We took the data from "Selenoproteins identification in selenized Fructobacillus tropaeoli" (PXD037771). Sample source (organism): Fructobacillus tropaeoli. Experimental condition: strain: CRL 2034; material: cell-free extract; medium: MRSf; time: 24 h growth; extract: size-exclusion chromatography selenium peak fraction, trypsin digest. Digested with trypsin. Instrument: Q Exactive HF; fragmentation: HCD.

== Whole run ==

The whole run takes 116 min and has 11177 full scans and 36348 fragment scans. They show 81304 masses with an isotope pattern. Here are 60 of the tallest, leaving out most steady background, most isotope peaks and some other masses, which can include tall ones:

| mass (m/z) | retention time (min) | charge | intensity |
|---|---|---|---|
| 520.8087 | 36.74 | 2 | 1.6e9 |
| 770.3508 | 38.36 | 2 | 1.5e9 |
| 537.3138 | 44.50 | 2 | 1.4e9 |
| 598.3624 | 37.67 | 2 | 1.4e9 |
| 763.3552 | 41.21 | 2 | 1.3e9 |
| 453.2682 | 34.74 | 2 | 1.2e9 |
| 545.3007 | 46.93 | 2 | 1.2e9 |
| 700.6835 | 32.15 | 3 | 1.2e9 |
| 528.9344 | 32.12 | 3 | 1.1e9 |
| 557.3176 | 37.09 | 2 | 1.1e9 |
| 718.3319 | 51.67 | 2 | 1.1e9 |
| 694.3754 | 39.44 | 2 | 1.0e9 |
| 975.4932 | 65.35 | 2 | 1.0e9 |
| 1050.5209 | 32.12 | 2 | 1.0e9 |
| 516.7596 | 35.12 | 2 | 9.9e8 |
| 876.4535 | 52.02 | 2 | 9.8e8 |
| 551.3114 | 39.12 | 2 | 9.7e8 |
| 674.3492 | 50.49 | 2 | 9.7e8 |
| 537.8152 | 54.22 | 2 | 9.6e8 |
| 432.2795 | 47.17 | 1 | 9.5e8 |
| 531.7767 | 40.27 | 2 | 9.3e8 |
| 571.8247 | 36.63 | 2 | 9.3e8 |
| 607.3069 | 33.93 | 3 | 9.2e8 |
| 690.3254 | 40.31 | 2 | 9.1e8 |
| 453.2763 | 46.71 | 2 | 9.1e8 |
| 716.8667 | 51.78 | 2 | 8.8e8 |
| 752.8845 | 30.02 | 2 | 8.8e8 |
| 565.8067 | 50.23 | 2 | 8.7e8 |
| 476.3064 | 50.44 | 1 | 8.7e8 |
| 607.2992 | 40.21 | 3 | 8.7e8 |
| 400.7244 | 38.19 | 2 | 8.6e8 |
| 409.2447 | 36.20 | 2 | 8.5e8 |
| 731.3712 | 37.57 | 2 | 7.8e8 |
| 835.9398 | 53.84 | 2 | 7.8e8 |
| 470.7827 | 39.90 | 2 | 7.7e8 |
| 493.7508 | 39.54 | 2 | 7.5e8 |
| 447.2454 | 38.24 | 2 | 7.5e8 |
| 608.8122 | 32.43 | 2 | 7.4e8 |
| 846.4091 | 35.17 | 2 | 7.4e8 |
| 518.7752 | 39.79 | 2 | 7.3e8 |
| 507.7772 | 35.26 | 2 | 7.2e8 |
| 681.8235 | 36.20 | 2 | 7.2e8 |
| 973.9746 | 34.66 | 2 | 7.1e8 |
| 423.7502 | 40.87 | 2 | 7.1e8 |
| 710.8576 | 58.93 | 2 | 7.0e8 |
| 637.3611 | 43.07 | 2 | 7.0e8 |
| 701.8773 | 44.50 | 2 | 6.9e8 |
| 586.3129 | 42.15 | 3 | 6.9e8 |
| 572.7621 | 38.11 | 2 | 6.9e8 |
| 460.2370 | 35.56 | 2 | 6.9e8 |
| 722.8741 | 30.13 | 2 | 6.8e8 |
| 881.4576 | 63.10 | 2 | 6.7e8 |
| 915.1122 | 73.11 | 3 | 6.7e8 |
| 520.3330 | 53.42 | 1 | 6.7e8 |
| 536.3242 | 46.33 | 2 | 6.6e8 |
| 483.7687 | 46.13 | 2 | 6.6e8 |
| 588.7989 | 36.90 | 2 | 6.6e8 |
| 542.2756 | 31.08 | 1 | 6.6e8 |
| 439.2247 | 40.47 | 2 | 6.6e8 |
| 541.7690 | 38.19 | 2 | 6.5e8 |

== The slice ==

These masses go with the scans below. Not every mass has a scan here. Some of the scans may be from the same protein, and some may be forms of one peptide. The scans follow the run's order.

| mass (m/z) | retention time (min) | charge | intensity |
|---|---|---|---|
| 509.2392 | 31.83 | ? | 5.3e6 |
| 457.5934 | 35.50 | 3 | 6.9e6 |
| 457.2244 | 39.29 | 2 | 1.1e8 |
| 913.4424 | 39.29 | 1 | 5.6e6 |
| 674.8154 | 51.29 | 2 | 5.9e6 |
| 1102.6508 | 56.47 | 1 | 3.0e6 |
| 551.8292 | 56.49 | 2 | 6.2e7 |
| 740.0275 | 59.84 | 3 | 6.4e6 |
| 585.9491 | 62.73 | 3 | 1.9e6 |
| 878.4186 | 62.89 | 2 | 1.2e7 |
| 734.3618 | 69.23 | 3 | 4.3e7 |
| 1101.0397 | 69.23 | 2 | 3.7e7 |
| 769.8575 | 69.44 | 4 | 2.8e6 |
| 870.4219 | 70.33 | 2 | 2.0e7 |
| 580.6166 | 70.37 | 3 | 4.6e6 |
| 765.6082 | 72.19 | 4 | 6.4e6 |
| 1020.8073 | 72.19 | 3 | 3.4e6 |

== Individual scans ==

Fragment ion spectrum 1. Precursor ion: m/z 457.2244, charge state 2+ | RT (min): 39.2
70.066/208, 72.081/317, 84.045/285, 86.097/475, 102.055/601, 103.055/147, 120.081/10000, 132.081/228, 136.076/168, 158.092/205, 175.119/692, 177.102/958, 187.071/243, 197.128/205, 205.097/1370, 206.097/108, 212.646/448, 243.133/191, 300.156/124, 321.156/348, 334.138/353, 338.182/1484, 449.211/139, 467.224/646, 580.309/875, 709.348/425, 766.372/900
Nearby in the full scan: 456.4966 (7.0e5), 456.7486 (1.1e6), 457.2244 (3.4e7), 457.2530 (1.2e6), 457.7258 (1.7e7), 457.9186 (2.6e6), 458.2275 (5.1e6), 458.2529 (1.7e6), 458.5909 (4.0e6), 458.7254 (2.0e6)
Call: FGELEYR
How sure: confident
Competing matches: none
From: UDP-galactopyranose mutase (Glf) (R53137_KAKDMLNK_00475, A0ABM9MQX2)
Peaks accounted for: 175.119 (y1); 338.182 (y2); 467.224 (y3); 580.309 (y4); 709.348 (y5); 766.372 (y6); 205.097 (b2); 334.138 (b3); 158.092 (y1-NH3); 321.156 (y2-NH3); 449.211 (y3-H2O); 177.102 (a2); 187.071 (internal GE); 243.133 (internal EL); 300.156 (internal GEL); 84.045 (E-H2O immonium); 86.097 (L/I immonium); 102.055 (E immonium); 120.081 (F immonium); 136.076 (Y immonium)

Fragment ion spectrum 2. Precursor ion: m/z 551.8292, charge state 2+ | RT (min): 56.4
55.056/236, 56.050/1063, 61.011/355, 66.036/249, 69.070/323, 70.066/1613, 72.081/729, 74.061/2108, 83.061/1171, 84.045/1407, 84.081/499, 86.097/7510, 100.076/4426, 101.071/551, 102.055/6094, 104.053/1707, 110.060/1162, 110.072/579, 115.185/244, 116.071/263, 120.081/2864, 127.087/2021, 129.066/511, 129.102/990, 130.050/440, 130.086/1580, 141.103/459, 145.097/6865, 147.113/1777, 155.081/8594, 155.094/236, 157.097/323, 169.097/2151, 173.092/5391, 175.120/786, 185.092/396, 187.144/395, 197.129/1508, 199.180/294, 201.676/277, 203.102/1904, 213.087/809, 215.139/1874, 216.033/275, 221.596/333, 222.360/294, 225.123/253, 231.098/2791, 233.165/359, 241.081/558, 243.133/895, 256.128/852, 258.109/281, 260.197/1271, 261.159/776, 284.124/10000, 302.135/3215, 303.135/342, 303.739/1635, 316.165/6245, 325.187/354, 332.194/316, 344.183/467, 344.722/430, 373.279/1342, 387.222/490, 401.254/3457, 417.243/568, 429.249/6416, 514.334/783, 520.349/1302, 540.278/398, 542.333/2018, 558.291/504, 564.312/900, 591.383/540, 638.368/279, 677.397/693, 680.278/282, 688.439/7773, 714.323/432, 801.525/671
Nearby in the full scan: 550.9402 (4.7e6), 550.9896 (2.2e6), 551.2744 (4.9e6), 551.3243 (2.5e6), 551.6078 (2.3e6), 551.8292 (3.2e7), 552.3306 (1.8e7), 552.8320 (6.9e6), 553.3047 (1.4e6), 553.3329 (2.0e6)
Call: ATELPAFIIK
How sure: confident
Competing matches: none
From: UDP-galactopyranose mutase (Glf) (R53137_KAKDMLNK_00475, A0ABM9MQX2)
Peaks accounted for: 147.113 (y1); 260.197 (y2); 373.279 (y3); 520.349 (y4); 591.383 (y5); 688.439 (y6); 344.722 (y6 2+); 801.525 (y7); 173.092 (b2); 302.135 (b3); 129.102 (y1-H2O); 130.086 (y1-NH3); 155.081 (b2-H2O); 284.124 (b3-H2O); 145.097 (a2); 141.103 (internal PA-CO); 169.097 (internal PA); 203.102 (internal TE-CO); 213.087 (internal TE-H2O); 215.139 (internal EL-CO); 225.123 (internal EL-H2O); 231.098 (internal TE); 233.165 (internal FI-CO); 243.133 (internal EL); 261.159 (internal FI); 316.165 (internal PAF); 332.194 (internal AFI); 344.183 (internal TEL); 429.249 (internal LPAF); 542.333 (internal PAFII); 70.066 (P immonium); 74.061 (T immonium); 84.045 (E-H2O immonium); 84.081 (K-NH3 immonium); 86.097 (L/I immonium); 102.055 (E immonium); 120.081 (F immonium)

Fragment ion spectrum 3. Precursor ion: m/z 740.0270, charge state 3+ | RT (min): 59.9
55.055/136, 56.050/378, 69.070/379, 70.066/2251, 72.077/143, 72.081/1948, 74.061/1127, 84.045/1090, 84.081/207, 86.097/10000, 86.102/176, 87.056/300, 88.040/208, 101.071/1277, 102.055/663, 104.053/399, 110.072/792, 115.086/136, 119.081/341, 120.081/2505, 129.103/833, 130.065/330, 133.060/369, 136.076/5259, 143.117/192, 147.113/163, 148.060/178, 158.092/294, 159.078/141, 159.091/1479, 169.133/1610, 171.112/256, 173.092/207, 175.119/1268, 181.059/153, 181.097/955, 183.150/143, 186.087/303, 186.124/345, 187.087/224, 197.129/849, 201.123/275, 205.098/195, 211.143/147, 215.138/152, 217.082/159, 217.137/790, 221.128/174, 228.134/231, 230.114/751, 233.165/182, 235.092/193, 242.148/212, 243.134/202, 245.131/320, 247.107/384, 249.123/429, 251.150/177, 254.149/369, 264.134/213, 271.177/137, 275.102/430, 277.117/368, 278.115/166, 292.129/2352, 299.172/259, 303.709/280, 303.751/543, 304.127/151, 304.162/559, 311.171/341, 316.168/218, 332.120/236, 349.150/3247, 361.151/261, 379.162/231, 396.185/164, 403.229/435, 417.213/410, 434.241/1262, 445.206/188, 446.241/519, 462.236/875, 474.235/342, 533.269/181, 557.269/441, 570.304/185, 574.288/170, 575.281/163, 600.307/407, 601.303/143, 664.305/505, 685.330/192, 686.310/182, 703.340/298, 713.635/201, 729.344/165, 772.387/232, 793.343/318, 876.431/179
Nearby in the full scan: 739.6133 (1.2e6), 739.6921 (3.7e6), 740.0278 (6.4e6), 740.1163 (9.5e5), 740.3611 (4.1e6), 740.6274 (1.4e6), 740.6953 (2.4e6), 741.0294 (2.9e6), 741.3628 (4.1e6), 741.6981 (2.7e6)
Call: YQGIPVGGYTQIFENM[+15.9949]VER via the M+1 peak
How sure: confident
Competing matches: none
From: UDP-galactopyranose mutase (Glf) (R53137_KAKDMLNK_00475, A0ABM9MQX2)
Peaks accounted for: 175.119 (y1); 304.162 (y2); 403.229 (y3); 664.305 (y5); 793.343 (y6); 292.129 (b2); 349.150 (b3); 462.236 (b4); 772.387 (b8); 158.092 (y1-NH3); 600.307 (y5-CH4SO); 275.102 (b2-NH3); 332.120 (b3-NH3); 445.206 (b4-NH3); 264.134 (a2); 434.241 (a4); 143.117 (internal GI-CO); 169.133 (internal PV-CO); 171.112 (internal GI); 183.150 (internal IP-CO); 186.087 (internal QG); 197.129 (internal PV); 211.143 (internal IP); 230.114 (internal TQ); 242.148 (internal QI); 249.123 (internal FE-CO); 254.149 (internal PVG); 277.117 (internal FE); 278.115 (internal GGY); 299.172 (internal QGI); 311.171 (internal PVGG); 361.151 (internal NM[+15.9949]V); 379.162 (internal GGYT); 474.235 (internal PVGGY); 575.281 (internal PVGGYT); 70.066 (P immonium); 72.081 (V immonium); 74.061 (T immonium); 84.045 (E-H2O immonium); 86.097 (L/I immonium); 87.056 (N immonium); 101.071 (Q immonium); 102.055 (E immonium); 104.053 (M immonium); 120.081 (F immonium); 136.076 (Y immonium)

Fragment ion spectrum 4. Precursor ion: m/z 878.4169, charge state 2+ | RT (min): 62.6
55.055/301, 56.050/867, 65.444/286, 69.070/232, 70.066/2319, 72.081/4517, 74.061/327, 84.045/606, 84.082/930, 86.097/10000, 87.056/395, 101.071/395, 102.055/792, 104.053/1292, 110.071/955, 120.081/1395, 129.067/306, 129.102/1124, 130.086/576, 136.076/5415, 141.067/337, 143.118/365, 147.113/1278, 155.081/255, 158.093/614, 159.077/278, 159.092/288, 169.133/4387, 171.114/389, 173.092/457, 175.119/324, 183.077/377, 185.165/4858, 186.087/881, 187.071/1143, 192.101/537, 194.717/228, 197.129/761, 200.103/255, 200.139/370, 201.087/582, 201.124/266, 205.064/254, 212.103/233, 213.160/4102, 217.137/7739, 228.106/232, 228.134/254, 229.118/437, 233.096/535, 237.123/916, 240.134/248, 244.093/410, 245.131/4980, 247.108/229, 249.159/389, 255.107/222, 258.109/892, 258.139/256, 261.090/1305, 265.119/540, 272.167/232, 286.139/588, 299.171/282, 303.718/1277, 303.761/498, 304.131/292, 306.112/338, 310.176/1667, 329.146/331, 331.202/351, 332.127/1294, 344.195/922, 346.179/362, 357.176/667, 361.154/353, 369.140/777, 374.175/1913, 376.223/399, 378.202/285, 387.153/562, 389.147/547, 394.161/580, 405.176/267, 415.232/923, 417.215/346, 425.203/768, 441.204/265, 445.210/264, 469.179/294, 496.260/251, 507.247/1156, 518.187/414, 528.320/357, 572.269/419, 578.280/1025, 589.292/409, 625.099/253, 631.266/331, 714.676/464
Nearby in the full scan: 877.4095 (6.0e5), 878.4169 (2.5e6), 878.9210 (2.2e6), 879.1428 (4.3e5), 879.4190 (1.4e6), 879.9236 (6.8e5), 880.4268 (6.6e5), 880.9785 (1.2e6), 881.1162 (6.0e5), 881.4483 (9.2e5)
Call: VLYTGM[+15.9949]IDQFFDYK
How sure: fairly confident
Competing matches: none
From: UDP-galactopyranose mutase (Glf) (R53137_KAKDMLNK_00475, A0ABM9MQX2)
Peaks accounted for: 147.113 (y1); 310.176 (y2); 425.203 (y3); 572.269 (y4); 213.160 (b2); 376.223 (b3); 129.102 (y1-H2O); 130.086 (y1-NH3); 185.165 (a2); 306.112 (internal TGM[+15.9949]); 357.176 (internal IDQ); 378.202 (internal LYT); 72.081 (V immonium); 74.061 (T immonium); 84.045 (Q-NH3 immonium); 84.082 (K-NH3 immonium); 86.097 (L/I immonium); 101.071 (Q immonium); 104.053 (M immonium); 120.081 (F immonium); 136.076 (Y immonium)

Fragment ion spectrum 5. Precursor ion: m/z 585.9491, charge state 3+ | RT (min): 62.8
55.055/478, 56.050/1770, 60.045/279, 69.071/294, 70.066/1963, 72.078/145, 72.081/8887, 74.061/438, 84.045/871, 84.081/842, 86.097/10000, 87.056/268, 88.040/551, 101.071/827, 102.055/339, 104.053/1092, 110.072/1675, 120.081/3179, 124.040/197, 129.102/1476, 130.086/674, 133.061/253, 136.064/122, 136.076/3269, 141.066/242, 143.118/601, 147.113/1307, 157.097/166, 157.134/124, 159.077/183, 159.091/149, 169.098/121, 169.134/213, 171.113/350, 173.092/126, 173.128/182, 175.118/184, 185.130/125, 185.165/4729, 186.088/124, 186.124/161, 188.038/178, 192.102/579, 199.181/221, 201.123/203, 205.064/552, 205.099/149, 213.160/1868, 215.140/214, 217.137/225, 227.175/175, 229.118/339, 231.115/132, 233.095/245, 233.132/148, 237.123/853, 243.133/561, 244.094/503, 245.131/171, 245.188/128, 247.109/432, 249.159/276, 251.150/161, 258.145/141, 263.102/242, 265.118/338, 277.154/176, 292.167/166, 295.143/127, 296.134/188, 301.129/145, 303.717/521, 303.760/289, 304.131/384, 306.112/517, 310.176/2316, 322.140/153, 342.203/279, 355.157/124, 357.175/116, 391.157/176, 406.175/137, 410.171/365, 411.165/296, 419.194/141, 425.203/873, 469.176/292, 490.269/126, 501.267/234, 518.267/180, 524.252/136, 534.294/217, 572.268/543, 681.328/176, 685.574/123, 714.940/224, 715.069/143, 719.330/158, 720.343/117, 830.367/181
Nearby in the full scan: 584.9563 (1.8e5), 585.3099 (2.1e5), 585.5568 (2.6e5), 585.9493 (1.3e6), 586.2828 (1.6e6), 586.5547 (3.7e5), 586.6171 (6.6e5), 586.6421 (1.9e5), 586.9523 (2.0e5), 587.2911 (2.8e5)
Same neutral mass as scan 4, at another charge and at about the same time. Shared peaks include that scan's b2, y1, y2, y3 and y4.
Call: VLYTGM[+15.9949]IDQFFDYK
How sure: confident
Competing matches: none
From: UDP-galactopyranose mutase (Glf) (R53137_KAKDMLNK_00475, A0ABM9MQX2)
Peaks accounted for: 147.113 (y1); 74.061 (y1 2+); 310.176 (y2); 425.203 (y3); 572.268 (y4); 213.160 (b2); 534.294 (b5); 681.328 (b6); 129.102 (y1-H2O); 130.086 (y1-NH3); 292.167 (y2-H2O); 830.367 (y6-NH3); 185.165 (a2); 141.066 (internal TG-H2O); 159.077 (internal TG); 201.123 (internal ID-CO); 205.064 (internal GM[+15.9949]); 229.118 (internal ID); 237.123 (internal YT-CO); 244.094 (internal DQ); 247.109 (internal YT-H2O); 249.159 (internal LY-CO); 263.102 (internal FD); 265.118 (internal YT); 277.154 (internal LY); 295.143 (internal FF); 304.131 (internal YTG-H2O); 306.112 (internal TGM[+15.9949]); 322.140 (internal YTG); 357.175 (internal IDQ); 410.171 (internal FFD); 419.194 (internal TGM[+15.9949]I); 469.176 (internal YTGM[+15.9949]); 72.081 (V immonium); 84.045 (Q-NH3 immonium); 84.081 (K-NH3 immonium); 86.097 (L/I immonium); 88.040 (D immonium); 101.071 (Q immonium); 104.053 (M immonium); 120.081 (F immonium); 136.076 (Y immonium)

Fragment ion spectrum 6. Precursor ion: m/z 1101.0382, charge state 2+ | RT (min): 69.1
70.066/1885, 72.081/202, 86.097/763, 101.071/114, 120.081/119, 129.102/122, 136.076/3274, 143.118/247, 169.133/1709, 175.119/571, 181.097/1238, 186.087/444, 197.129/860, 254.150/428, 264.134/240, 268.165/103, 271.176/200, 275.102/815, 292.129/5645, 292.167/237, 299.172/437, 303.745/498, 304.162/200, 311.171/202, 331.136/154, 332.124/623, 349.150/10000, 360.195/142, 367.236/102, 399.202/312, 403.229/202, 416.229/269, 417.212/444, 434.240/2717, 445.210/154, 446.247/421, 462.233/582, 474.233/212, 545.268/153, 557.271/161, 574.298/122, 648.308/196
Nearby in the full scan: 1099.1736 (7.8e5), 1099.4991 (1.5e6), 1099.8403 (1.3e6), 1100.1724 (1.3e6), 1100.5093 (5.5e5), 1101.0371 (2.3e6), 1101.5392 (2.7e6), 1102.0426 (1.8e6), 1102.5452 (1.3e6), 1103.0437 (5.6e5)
Call: YQGIPVGGYTQIFENMVER
How sure: fairly confident
Competing matches: none
From: UDP-galactopyranose mutase (Glf) (R53137_KAKDMLNK_00475, A0ABM9MQX2)
Peaks accounted for: 175.119 (y1); 304.162 (y2); 403.229 (y3); 648.308 (y5); 292.129 (b2); 349.150 (b3); 462.233 (b4); 275.102 (b2-NH3); 331.136 (b3-H2O); 332.124 (b3-NH3); 445.210 (b4-NH3); 264.134 (a2); 434.240 (a4); 169.133 (internal PV-CO); 186.087 (internal QG); 197.129 (internal PV); 254.150 (internal PVG); 268.165 (internal GIP); 299.172 (internal QGI); 311.171 (internal PVGG); 367.236 (internal GIPV); 474.233 (internal PVGGY); 70.066 (P immonium); 72.081 (V immonium); 86.097 (L/I immonium); 101.071 (Q immonium); 120.081 (F immonium); 136.076 (Y immonium)

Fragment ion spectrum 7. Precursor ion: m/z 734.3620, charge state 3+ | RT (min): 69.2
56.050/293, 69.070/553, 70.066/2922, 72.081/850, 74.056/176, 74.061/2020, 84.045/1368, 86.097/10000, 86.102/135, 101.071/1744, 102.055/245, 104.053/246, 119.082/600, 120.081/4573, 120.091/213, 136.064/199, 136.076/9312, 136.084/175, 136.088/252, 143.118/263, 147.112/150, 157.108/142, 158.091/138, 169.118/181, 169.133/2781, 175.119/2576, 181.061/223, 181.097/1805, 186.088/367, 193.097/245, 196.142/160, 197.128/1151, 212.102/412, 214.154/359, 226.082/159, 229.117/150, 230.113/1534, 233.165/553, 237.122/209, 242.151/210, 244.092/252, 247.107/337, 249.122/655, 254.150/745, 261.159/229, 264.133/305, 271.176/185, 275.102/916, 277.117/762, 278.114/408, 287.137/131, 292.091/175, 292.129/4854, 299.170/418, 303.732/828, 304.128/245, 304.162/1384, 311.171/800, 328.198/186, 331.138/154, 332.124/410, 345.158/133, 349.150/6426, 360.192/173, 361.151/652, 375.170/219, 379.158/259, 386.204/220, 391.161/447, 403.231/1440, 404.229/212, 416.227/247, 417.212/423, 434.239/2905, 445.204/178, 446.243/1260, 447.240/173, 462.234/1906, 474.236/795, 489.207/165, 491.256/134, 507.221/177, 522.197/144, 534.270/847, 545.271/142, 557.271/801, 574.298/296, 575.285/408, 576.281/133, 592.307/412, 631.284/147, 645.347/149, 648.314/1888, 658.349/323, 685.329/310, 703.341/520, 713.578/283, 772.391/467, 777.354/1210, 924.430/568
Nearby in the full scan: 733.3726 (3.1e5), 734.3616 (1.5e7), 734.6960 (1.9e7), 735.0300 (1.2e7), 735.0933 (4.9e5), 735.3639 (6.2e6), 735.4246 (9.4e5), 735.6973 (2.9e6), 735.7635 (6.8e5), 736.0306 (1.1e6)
The same neutral mass as scan 6, in a different charge state and at about the same time. Recurring here: scan 6's b2, b3, b4, y1, y2, y3 and y5.
Call: YQGIPVGGYTQIFENMVER
How sure: confident
Competing matches: none
From: UDP-galactopyranose mutase (Glf) (R53137_KAKDMLNK_00475, A0ABM9MQX2)
Peaks accounted for: 175.119 (y1); 304.162 (y2); 403.231 (y3); 534.270 (y4); 648.314 (y5); 777.354 (y6); 924.430 (y7); 292.129 (b2); 349.150 (b3); 462.234 (b4); 658.349 (b6); 772.391 (b8); 157.108 (y1-H2O); 158.091 (y1-NH3); 287.137 (y2-NH3); 386.204 (y3-NH3); 631.284 (y5-NH3); 275.102 (b2-NH3); 331.138 (b3-H2O); 332.124 (b3-NH3); 445.204 (b4-NH3); 264.133 (a2); 434.239 (a4); 169.133 (internal PV-CO); 186.088 (internal QG); 197.128 (internal PV); 212.102 (internal TQ-H2O); 214.154 (internal QI-CO); 226.082 (internal EN-H2O); 229.117 (internal VE); 230.113 (internal TQ); 233.165 (internal IF-CO); 242.151 (internal QI); 244.092 (internal EN); 249.122 (internal FE-CO); 254.150 (internal PVG); 261.159 (internal IF); 277.117 (internal FE); 278.114 (internal GGY); 299.170 (internal QGI); 311.171 (internal PVGG); 345.158 (internal NMV); 379.158 (internal GGYT); 391.161 (internal FEN); 474.236 (internal PVGGY); 522.197 (internal FENM); 575.285 (internal PVGGYT); 70.066 (P immonium); 72.081 (V immonium); 74.061 (T immonium); 84.045 (E-H2O immonium); 86.097 (L/I immonium); 101.071 (Q immonium); 102.055 (E immonium); 104.053 (M immonium); 120.081 (F immonium); 136.076 (Y immonium)

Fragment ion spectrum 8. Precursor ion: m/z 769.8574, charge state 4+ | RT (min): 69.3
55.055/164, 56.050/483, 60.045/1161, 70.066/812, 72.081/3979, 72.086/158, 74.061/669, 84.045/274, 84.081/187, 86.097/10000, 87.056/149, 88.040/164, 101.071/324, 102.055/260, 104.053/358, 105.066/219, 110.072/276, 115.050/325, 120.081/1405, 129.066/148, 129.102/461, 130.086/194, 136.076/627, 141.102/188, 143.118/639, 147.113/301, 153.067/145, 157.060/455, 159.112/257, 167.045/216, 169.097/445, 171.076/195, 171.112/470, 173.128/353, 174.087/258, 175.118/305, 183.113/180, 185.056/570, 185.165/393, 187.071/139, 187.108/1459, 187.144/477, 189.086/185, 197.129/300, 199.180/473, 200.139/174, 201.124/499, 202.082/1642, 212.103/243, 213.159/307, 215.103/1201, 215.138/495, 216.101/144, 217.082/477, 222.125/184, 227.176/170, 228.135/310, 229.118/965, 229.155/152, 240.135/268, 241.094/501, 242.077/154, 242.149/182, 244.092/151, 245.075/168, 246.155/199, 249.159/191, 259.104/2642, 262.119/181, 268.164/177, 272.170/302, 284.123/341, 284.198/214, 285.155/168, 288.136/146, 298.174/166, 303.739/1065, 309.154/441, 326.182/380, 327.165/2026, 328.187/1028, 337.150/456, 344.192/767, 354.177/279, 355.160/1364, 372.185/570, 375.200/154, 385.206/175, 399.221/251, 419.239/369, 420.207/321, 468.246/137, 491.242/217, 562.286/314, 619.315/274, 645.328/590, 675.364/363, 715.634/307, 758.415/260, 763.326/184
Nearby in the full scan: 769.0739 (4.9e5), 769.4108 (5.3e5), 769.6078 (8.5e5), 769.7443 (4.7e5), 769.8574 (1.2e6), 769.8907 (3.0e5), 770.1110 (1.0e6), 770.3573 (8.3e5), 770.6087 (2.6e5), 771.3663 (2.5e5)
Call: SNGLIDVLTDTDFFDHKDEFM[+15.9949]AEFPR via the M+1 peak
How sure: leaning
Competing matches: none
From: UDP-galactopyranose mutase (Glf) (R53137_KAKDMLNK_00475, A0ABM9MQX2), if the peptide is right
Peaks accounted for: 175.118 (y1); 272.170 (y2); 419.239 (y3); 619.315 (y5); 202.082 (b2); 259.104 (b3); 372.185 (b4); 185.056 (b2-NH3); 241.094 (b3-H2O); 242.077 (b3-NH3); 354.177 (b4-H2O); 355.160 (b4-NH3); 468.246 (b5-NH3); 60.045 (a1); 174.087 (a2); 344.192 (a4); 143.118 (internal GL-CO); 171.112 (internal GL); 185.165 (internal VL-CO); 187.108 (internal DV-CO); 187.144 (internal LT-CO); 189.086 (internal TD-CO); 197.129 (internal LT-H2O); 199.180 (internal LI-CO); 201.124 (internal ID-CO); 213.159 (internal VL); 215.103 (internal DV); 215.138 (internal LT); 217.082 (internal TD); 227.176 (internal LI); 229.118 (internal ID); 245.075 (internal DE); 284.198 (internal GLI); 285.155 (internal NGL); 328.187 (internal IDV); 399.221 (internal GLID); 70.066 (P immonium); 72.081 (V immonium); 74.061 (T immonium); 84.045 (E-H2O immonium); 84.081 (K-NH3 immonium); 86.097 (L/I immonium); 87.056 (N immonium); 88.040 (D immonium); 102.055 (E immonium); 104.053 (M immonium); 110.072 (H immonium); 120.081 (F immonium)

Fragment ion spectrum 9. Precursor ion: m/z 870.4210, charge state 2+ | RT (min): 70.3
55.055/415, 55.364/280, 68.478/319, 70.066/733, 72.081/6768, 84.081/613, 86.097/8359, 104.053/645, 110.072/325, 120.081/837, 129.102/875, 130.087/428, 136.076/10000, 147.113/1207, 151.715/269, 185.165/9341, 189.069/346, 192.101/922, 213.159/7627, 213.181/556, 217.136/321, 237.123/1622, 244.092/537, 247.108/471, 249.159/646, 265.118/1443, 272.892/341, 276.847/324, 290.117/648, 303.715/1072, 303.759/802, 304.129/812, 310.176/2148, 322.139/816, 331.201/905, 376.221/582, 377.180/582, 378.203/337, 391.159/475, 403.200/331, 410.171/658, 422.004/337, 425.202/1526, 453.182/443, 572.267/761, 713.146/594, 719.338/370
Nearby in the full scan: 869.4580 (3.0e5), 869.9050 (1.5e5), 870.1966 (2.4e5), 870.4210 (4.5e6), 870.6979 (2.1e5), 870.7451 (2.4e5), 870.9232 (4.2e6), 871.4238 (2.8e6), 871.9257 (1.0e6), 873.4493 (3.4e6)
Compared with scan 4, this peptide measures about 15.99 Da lighter. Shared peaks include scan 4's b2, b3, y1, y2, y3 and y4.
Call: VLYTGMIDQFFDYK
How sure: confident
Competing matches: none
From: UDP-galactopyranose mutase (Glf) (R53137_KAKDMLNK_00475, A0ABM9MQX2)
Peaks accounted for: 147.113 (y1); 310.176 (y2); 425.202 (y3); 572.267 (y4); 719.338 (y5); 213.159 (b2); 376.221 (b3); 129.102 (y1-H2O); 130.087 (y1-NH3); 185.165 (a2); 189.069 (internal GM); 237.123 (internal YT-CO); 244.092 (internal DQ); 247.108 (internal YT-H2O); 265.118 (internal YT); 290.117 (internal TGM); 304.129 (internal YTG-H2O); 322.139 (internal YTG); 378.203 (internal LYT); 391.159 (internal DQF); 403.200 (internal TGMI); 410.171 (internal FFD); 453.182 (internal YTGM); 72.081 (V immonium); 84.081 (K-NH3 immonium); 86.097 (L/I immonium); 104.053 (M immonium); 120.081 (F immonium); 136.076 (Y immonium)

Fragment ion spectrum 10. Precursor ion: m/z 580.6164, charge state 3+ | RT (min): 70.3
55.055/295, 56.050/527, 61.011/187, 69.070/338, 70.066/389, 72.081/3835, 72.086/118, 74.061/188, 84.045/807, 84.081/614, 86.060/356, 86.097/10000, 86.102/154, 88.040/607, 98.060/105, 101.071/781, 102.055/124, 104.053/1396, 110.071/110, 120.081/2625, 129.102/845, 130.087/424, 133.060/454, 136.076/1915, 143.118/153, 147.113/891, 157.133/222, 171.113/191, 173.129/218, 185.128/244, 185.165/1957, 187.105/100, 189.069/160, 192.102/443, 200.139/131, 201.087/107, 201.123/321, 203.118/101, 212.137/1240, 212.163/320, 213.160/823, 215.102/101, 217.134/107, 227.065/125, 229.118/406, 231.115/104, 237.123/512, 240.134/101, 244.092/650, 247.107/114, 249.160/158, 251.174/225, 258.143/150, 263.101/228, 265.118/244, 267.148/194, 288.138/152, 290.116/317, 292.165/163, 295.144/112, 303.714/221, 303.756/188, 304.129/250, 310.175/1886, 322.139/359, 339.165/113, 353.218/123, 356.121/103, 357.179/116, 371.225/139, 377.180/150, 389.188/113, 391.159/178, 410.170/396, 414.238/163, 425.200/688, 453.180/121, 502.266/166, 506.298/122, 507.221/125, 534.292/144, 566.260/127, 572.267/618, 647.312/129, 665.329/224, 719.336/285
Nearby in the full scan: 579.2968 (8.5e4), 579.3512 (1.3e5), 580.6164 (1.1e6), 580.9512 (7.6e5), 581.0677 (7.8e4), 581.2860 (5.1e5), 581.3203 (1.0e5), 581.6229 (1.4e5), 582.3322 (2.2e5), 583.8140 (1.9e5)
The same neutral mass as scan 9, in a different charge state and at about the same time. The peaks in common include scan 9's b2, y1, y2, y3, y4 and y5.
Call: VLYTGMIDQFFDYK
How sure: confident
Competing matches: none
From: UDP-galactopyranose mutase (Glf) (R53137_KAKDMLNK_00475, A0ABM9MQX2)
Peaks accounted for: 147.113 (y1); 74.061 (y1 2+); 310.175 (y2); 425.200 (y3); 572.267 (y4); 719.336 (y5); 213.160 (b2); 534.292 (b5); 665.329 (b6); 129.102 (y1-H2O); 130.087 (y1-NH3); 292.165 (y2-H2O); 647.312 (b6-H2O); 185.165 (a2); 506.298 (a5); 189.069 (internal GM); 201.123 (internal ID-CO); 229.118 (internal ID); 237.123 (internal YT-CO); 244.092 (internal DQ); 247.107 (internal YT-H2O); 263.101 (internal FD); 265.118 (internal YT); 267.148 (internal FF-CO); 290.116 (internal TGM); 295.144 (internal FF); 304.129 (internal YTG-H2O); 322.139 (internal YTG); 357.179 (internal IDQ); 391.159 (internal DQF); 410.170 (internal FFD); 453.180 (internal YTGM); 72.081 (V immonium); 84.045 (Q-NH3 immonium); 84.081 (K-NH3 immonium); 86.097 (L/I immonium); 88.040 (D immonium); 101.071 (Q immonium); 104.053 (M immonium); 120.081 (F immonium); 136.076 (Y immonium)

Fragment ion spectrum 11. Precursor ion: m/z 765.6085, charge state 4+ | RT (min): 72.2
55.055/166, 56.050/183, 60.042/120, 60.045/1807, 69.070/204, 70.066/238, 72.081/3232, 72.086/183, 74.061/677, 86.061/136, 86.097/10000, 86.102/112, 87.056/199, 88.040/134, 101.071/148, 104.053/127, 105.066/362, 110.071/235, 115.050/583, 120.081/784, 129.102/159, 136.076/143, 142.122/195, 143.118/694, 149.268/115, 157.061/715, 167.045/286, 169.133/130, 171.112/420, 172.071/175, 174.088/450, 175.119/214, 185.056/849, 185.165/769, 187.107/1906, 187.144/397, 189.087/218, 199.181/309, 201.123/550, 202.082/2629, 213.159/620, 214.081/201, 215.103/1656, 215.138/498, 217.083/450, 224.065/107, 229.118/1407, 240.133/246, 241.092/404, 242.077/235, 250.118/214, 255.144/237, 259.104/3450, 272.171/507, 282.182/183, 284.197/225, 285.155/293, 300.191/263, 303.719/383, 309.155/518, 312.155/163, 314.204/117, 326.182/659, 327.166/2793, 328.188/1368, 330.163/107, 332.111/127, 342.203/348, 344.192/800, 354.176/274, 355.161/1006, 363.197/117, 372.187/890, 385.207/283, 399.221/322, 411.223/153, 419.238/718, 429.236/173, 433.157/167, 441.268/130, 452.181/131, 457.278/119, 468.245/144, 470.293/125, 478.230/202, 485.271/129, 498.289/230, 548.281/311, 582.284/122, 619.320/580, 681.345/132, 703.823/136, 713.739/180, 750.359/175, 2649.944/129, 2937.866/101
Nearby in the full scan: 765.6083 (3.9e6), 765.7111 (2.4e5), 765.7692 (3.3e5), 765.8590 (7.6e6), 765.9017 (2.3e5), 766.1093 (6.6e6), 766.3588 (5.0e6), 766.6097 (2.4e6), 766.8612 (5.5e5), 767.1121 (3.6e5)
Call: SNGLIDVLTDTDFFDHKDEFMAEFPR
How sure: fairly confident
Competing matches: none
From: UDP-galactopyranose mutase (Glf) (R53137_KAKDMLNK_00475, A0ABM9MQX2)
Peaks accounted for: 175.119 (y1); 272.171 (y2); 419.238 (y3); 548.281 (y4); 619.320 (y5); 750.359 (y6); 703.823 (y11 2+); 202.082 (b2); 259.104 (b3); 372.187 (b4); 485.271 (b5); 255.144 (y2-NH3); 185.056 (b2-NH3); 241.092 (b3-H2O); 242.077 (b3-NH3); 354.176 (b4-H2O); 355.161 (b4-NH3); 468.245 (b5-NH3); 582.284 (b6-H2O); 60.045 (a1); 174.088 (a2); 344.192 (a4); 457.278 (a5); 143.118 (internal GL-CO); 171.112 (internal GL); 172.071 (internal NG); 185.165 (internal VL-CO); 187.107 (internal DV-CO); 187.144 (internal LT-CO); 189.087 (internal TD-CO); 201.123 (internal ID-CO); 213.159 (internal VL); 215.103 (internal DV); 215.138 (internal LT); 217.083 (internal TD); 229.118 (internal ID); 284.197 (internal GLI); 285.155 (internal NGL); 312.155 (internal LTD-H2O); 328.188 (internal IDV); 330.163 (internal LTD); 342.203 (internal LID); 399.221 (internal GLID); 429.236 (internal DVLT); 433.157 (internal TDTD); 441.268 (internal LIDV); 70.066 (P immonium); 72.081 (V immonium); 74.061 (T immonium); 86.097 (L/I immonium); 87.056 (N immonium); 88.040 (D immonium); 104.053 (M immonium); 110.071 (H immonium); 120.081 (F immonium)

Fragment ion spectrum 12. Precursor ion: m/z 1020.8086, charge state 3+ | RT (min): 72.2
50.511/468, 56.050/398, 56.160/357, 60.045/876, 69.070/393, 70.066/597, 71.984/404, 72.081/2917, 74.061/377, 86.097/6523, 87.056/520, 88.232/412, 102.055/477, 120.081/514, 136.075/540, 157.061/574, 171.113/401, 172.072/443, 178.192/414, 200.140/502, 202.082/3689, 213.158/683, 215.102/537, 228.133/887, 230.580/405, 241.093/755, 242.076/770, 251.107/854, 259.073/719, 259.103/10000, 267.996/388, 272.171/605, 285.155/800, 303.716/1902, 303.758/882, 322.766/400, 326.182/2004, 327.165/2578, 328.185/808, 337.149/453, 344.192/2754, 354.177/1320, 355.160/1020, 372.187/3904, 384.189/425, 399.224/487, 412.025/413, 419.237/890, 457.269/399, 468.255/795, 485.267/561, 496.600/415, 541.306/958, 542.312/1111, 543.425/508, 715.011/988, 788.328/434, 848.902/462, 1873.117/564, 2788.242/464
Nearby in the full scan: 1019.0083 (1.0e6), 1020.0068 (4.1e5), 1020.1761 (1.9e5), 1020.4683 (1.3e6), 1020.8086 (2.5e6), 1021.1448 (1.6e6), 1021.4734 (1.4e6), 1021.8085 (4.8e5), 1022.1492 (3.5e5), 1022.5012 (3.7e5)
Call: SNGLIDVLTDTDFFDHKDEFMAEFPR via the M+1 peak
How sure: tentative
Competing matches: none
From: UDP-galactopyranose mutase (Glf) (R53137_KAKDMLNK_00475, A0ABM9MQX2), if the peptide is right
Peaks accounted for: 272.171 (y2); 419.237 (y3); 202.082 (b2); 259.103 (b3); 372.187 (b4); 485.267 (b5); 2788.242 (b24); 241.093 (b3-H2O); 242.076 (b3-NH3); 354.177 (b4-H2O); 355.160 (b4-NH3); 60.045 (a1); 344.192 (a4); 171.113 (internal GL); 172.072 (internal NG); 213.158 (internal VL); 215.102 (internal DV); 285.155 (internal NGL); 328.185 (internal IDV); 399.224 (internal GLID); 70.066 (P immonium); 72.081 (V immonium); 74.061 (T immonium); 86.097 (L/I immonium); 87.056 (N immonium); 102.055 (E immonium); 120.081 (F immonium)

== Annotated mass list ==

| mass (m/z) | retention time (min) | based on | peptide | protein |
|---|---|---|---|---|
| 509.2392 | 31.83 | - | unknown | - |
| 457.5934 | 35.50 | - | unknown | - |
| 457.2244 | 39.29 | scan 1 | FGELEYR | UDP-galactopyranose mutase (Glf) (A0ABM9MQX2) |
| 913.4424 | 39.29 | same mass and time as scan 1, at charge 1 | FGELEYR | UDP-galactopyranose mutase (Glf) (A0ABM9MQX2) |
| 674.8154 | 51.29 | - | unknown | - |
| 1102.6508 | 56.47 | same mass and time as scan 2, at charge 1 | ATELPAFIIK | UDP-galactopyranose mutase (Glf) (A0ABM9MQX2) |
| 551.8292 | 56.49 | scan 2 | ATELPAFIIK | UDP-galactopyranose mutase (Glf) (A0ABM9MQX2) |
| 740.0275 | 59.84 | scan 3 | YQGIPVGGYTQIFENM[+15.9949]VER via the M+1 peak | UDP-galactopyranose mutase (Glf) (A0ABM9MQX2) |
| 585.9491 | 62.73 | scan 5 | VLYTGM[+15.9949]IDQFFDYK | UDP-galactopyranose mutase (Glf) (A0ABM9MQX2) |
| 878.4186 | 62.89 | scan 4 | VLYTGM[+15.9949]IDQFFDYK | UDP-galactopyranose mutase (Glf) (A0ABM9MQX2) |
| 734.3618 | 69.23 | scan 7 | YQGIPVGGYTQIFENMVER | UDP-galactopyranose mutase (Glf) (A0ABM9MQX2) |
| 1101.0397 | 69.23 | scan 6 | YQGIPVGGYTQIFENMVER | UDP-galactopyranose mutase (Glf) (A0ABM9MQX2) |
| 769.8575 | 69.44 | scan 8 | SNGLIDVLTDTDFFDHKDEFM[+15.9949]AEFPR via the M+1 peak (uncertain) | UDP-galactopyranose mutase (Glf) (A0ABM9MQX2), if the peptide is right |
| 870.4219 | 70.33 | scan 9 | VLYTGMIDQFFDYK | UDP-galactopyranose mutase (Glf) (A0ABM9MQX2) |
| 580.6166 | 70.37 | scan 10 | VLYTGMIDQFFDYK | UDP-galactopyranose mutase (Glf) (A0ABM9MQX2) |
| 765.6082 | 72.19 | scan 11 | SNGLIDVLTDTDFFDHKDEFMAEFPR | UDP-galactopyranose mutase (Glf) (A0ABM9MQX2) |
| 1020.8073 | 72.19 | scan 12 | SNGLIDVLTDTDFFDHKDEFMAEFPR via the M+1 peak (uncertain) | UDP-galactopyranose mutase (Glf) (A0ABM9MQX2), if the peptide is right |

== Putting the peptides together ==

- Scans 1, 2, 3, 4, 5, 6, 7, 9, 10 and 11: 5 peptides of UDP-galactopyranose mutase (Glf) (R53137_KAKDMLNK_00475, A0ABM9MQX2). These scans cover residues 172-181 and 198-263 of its 396 residues. Scans 8 and 12 may belong here too.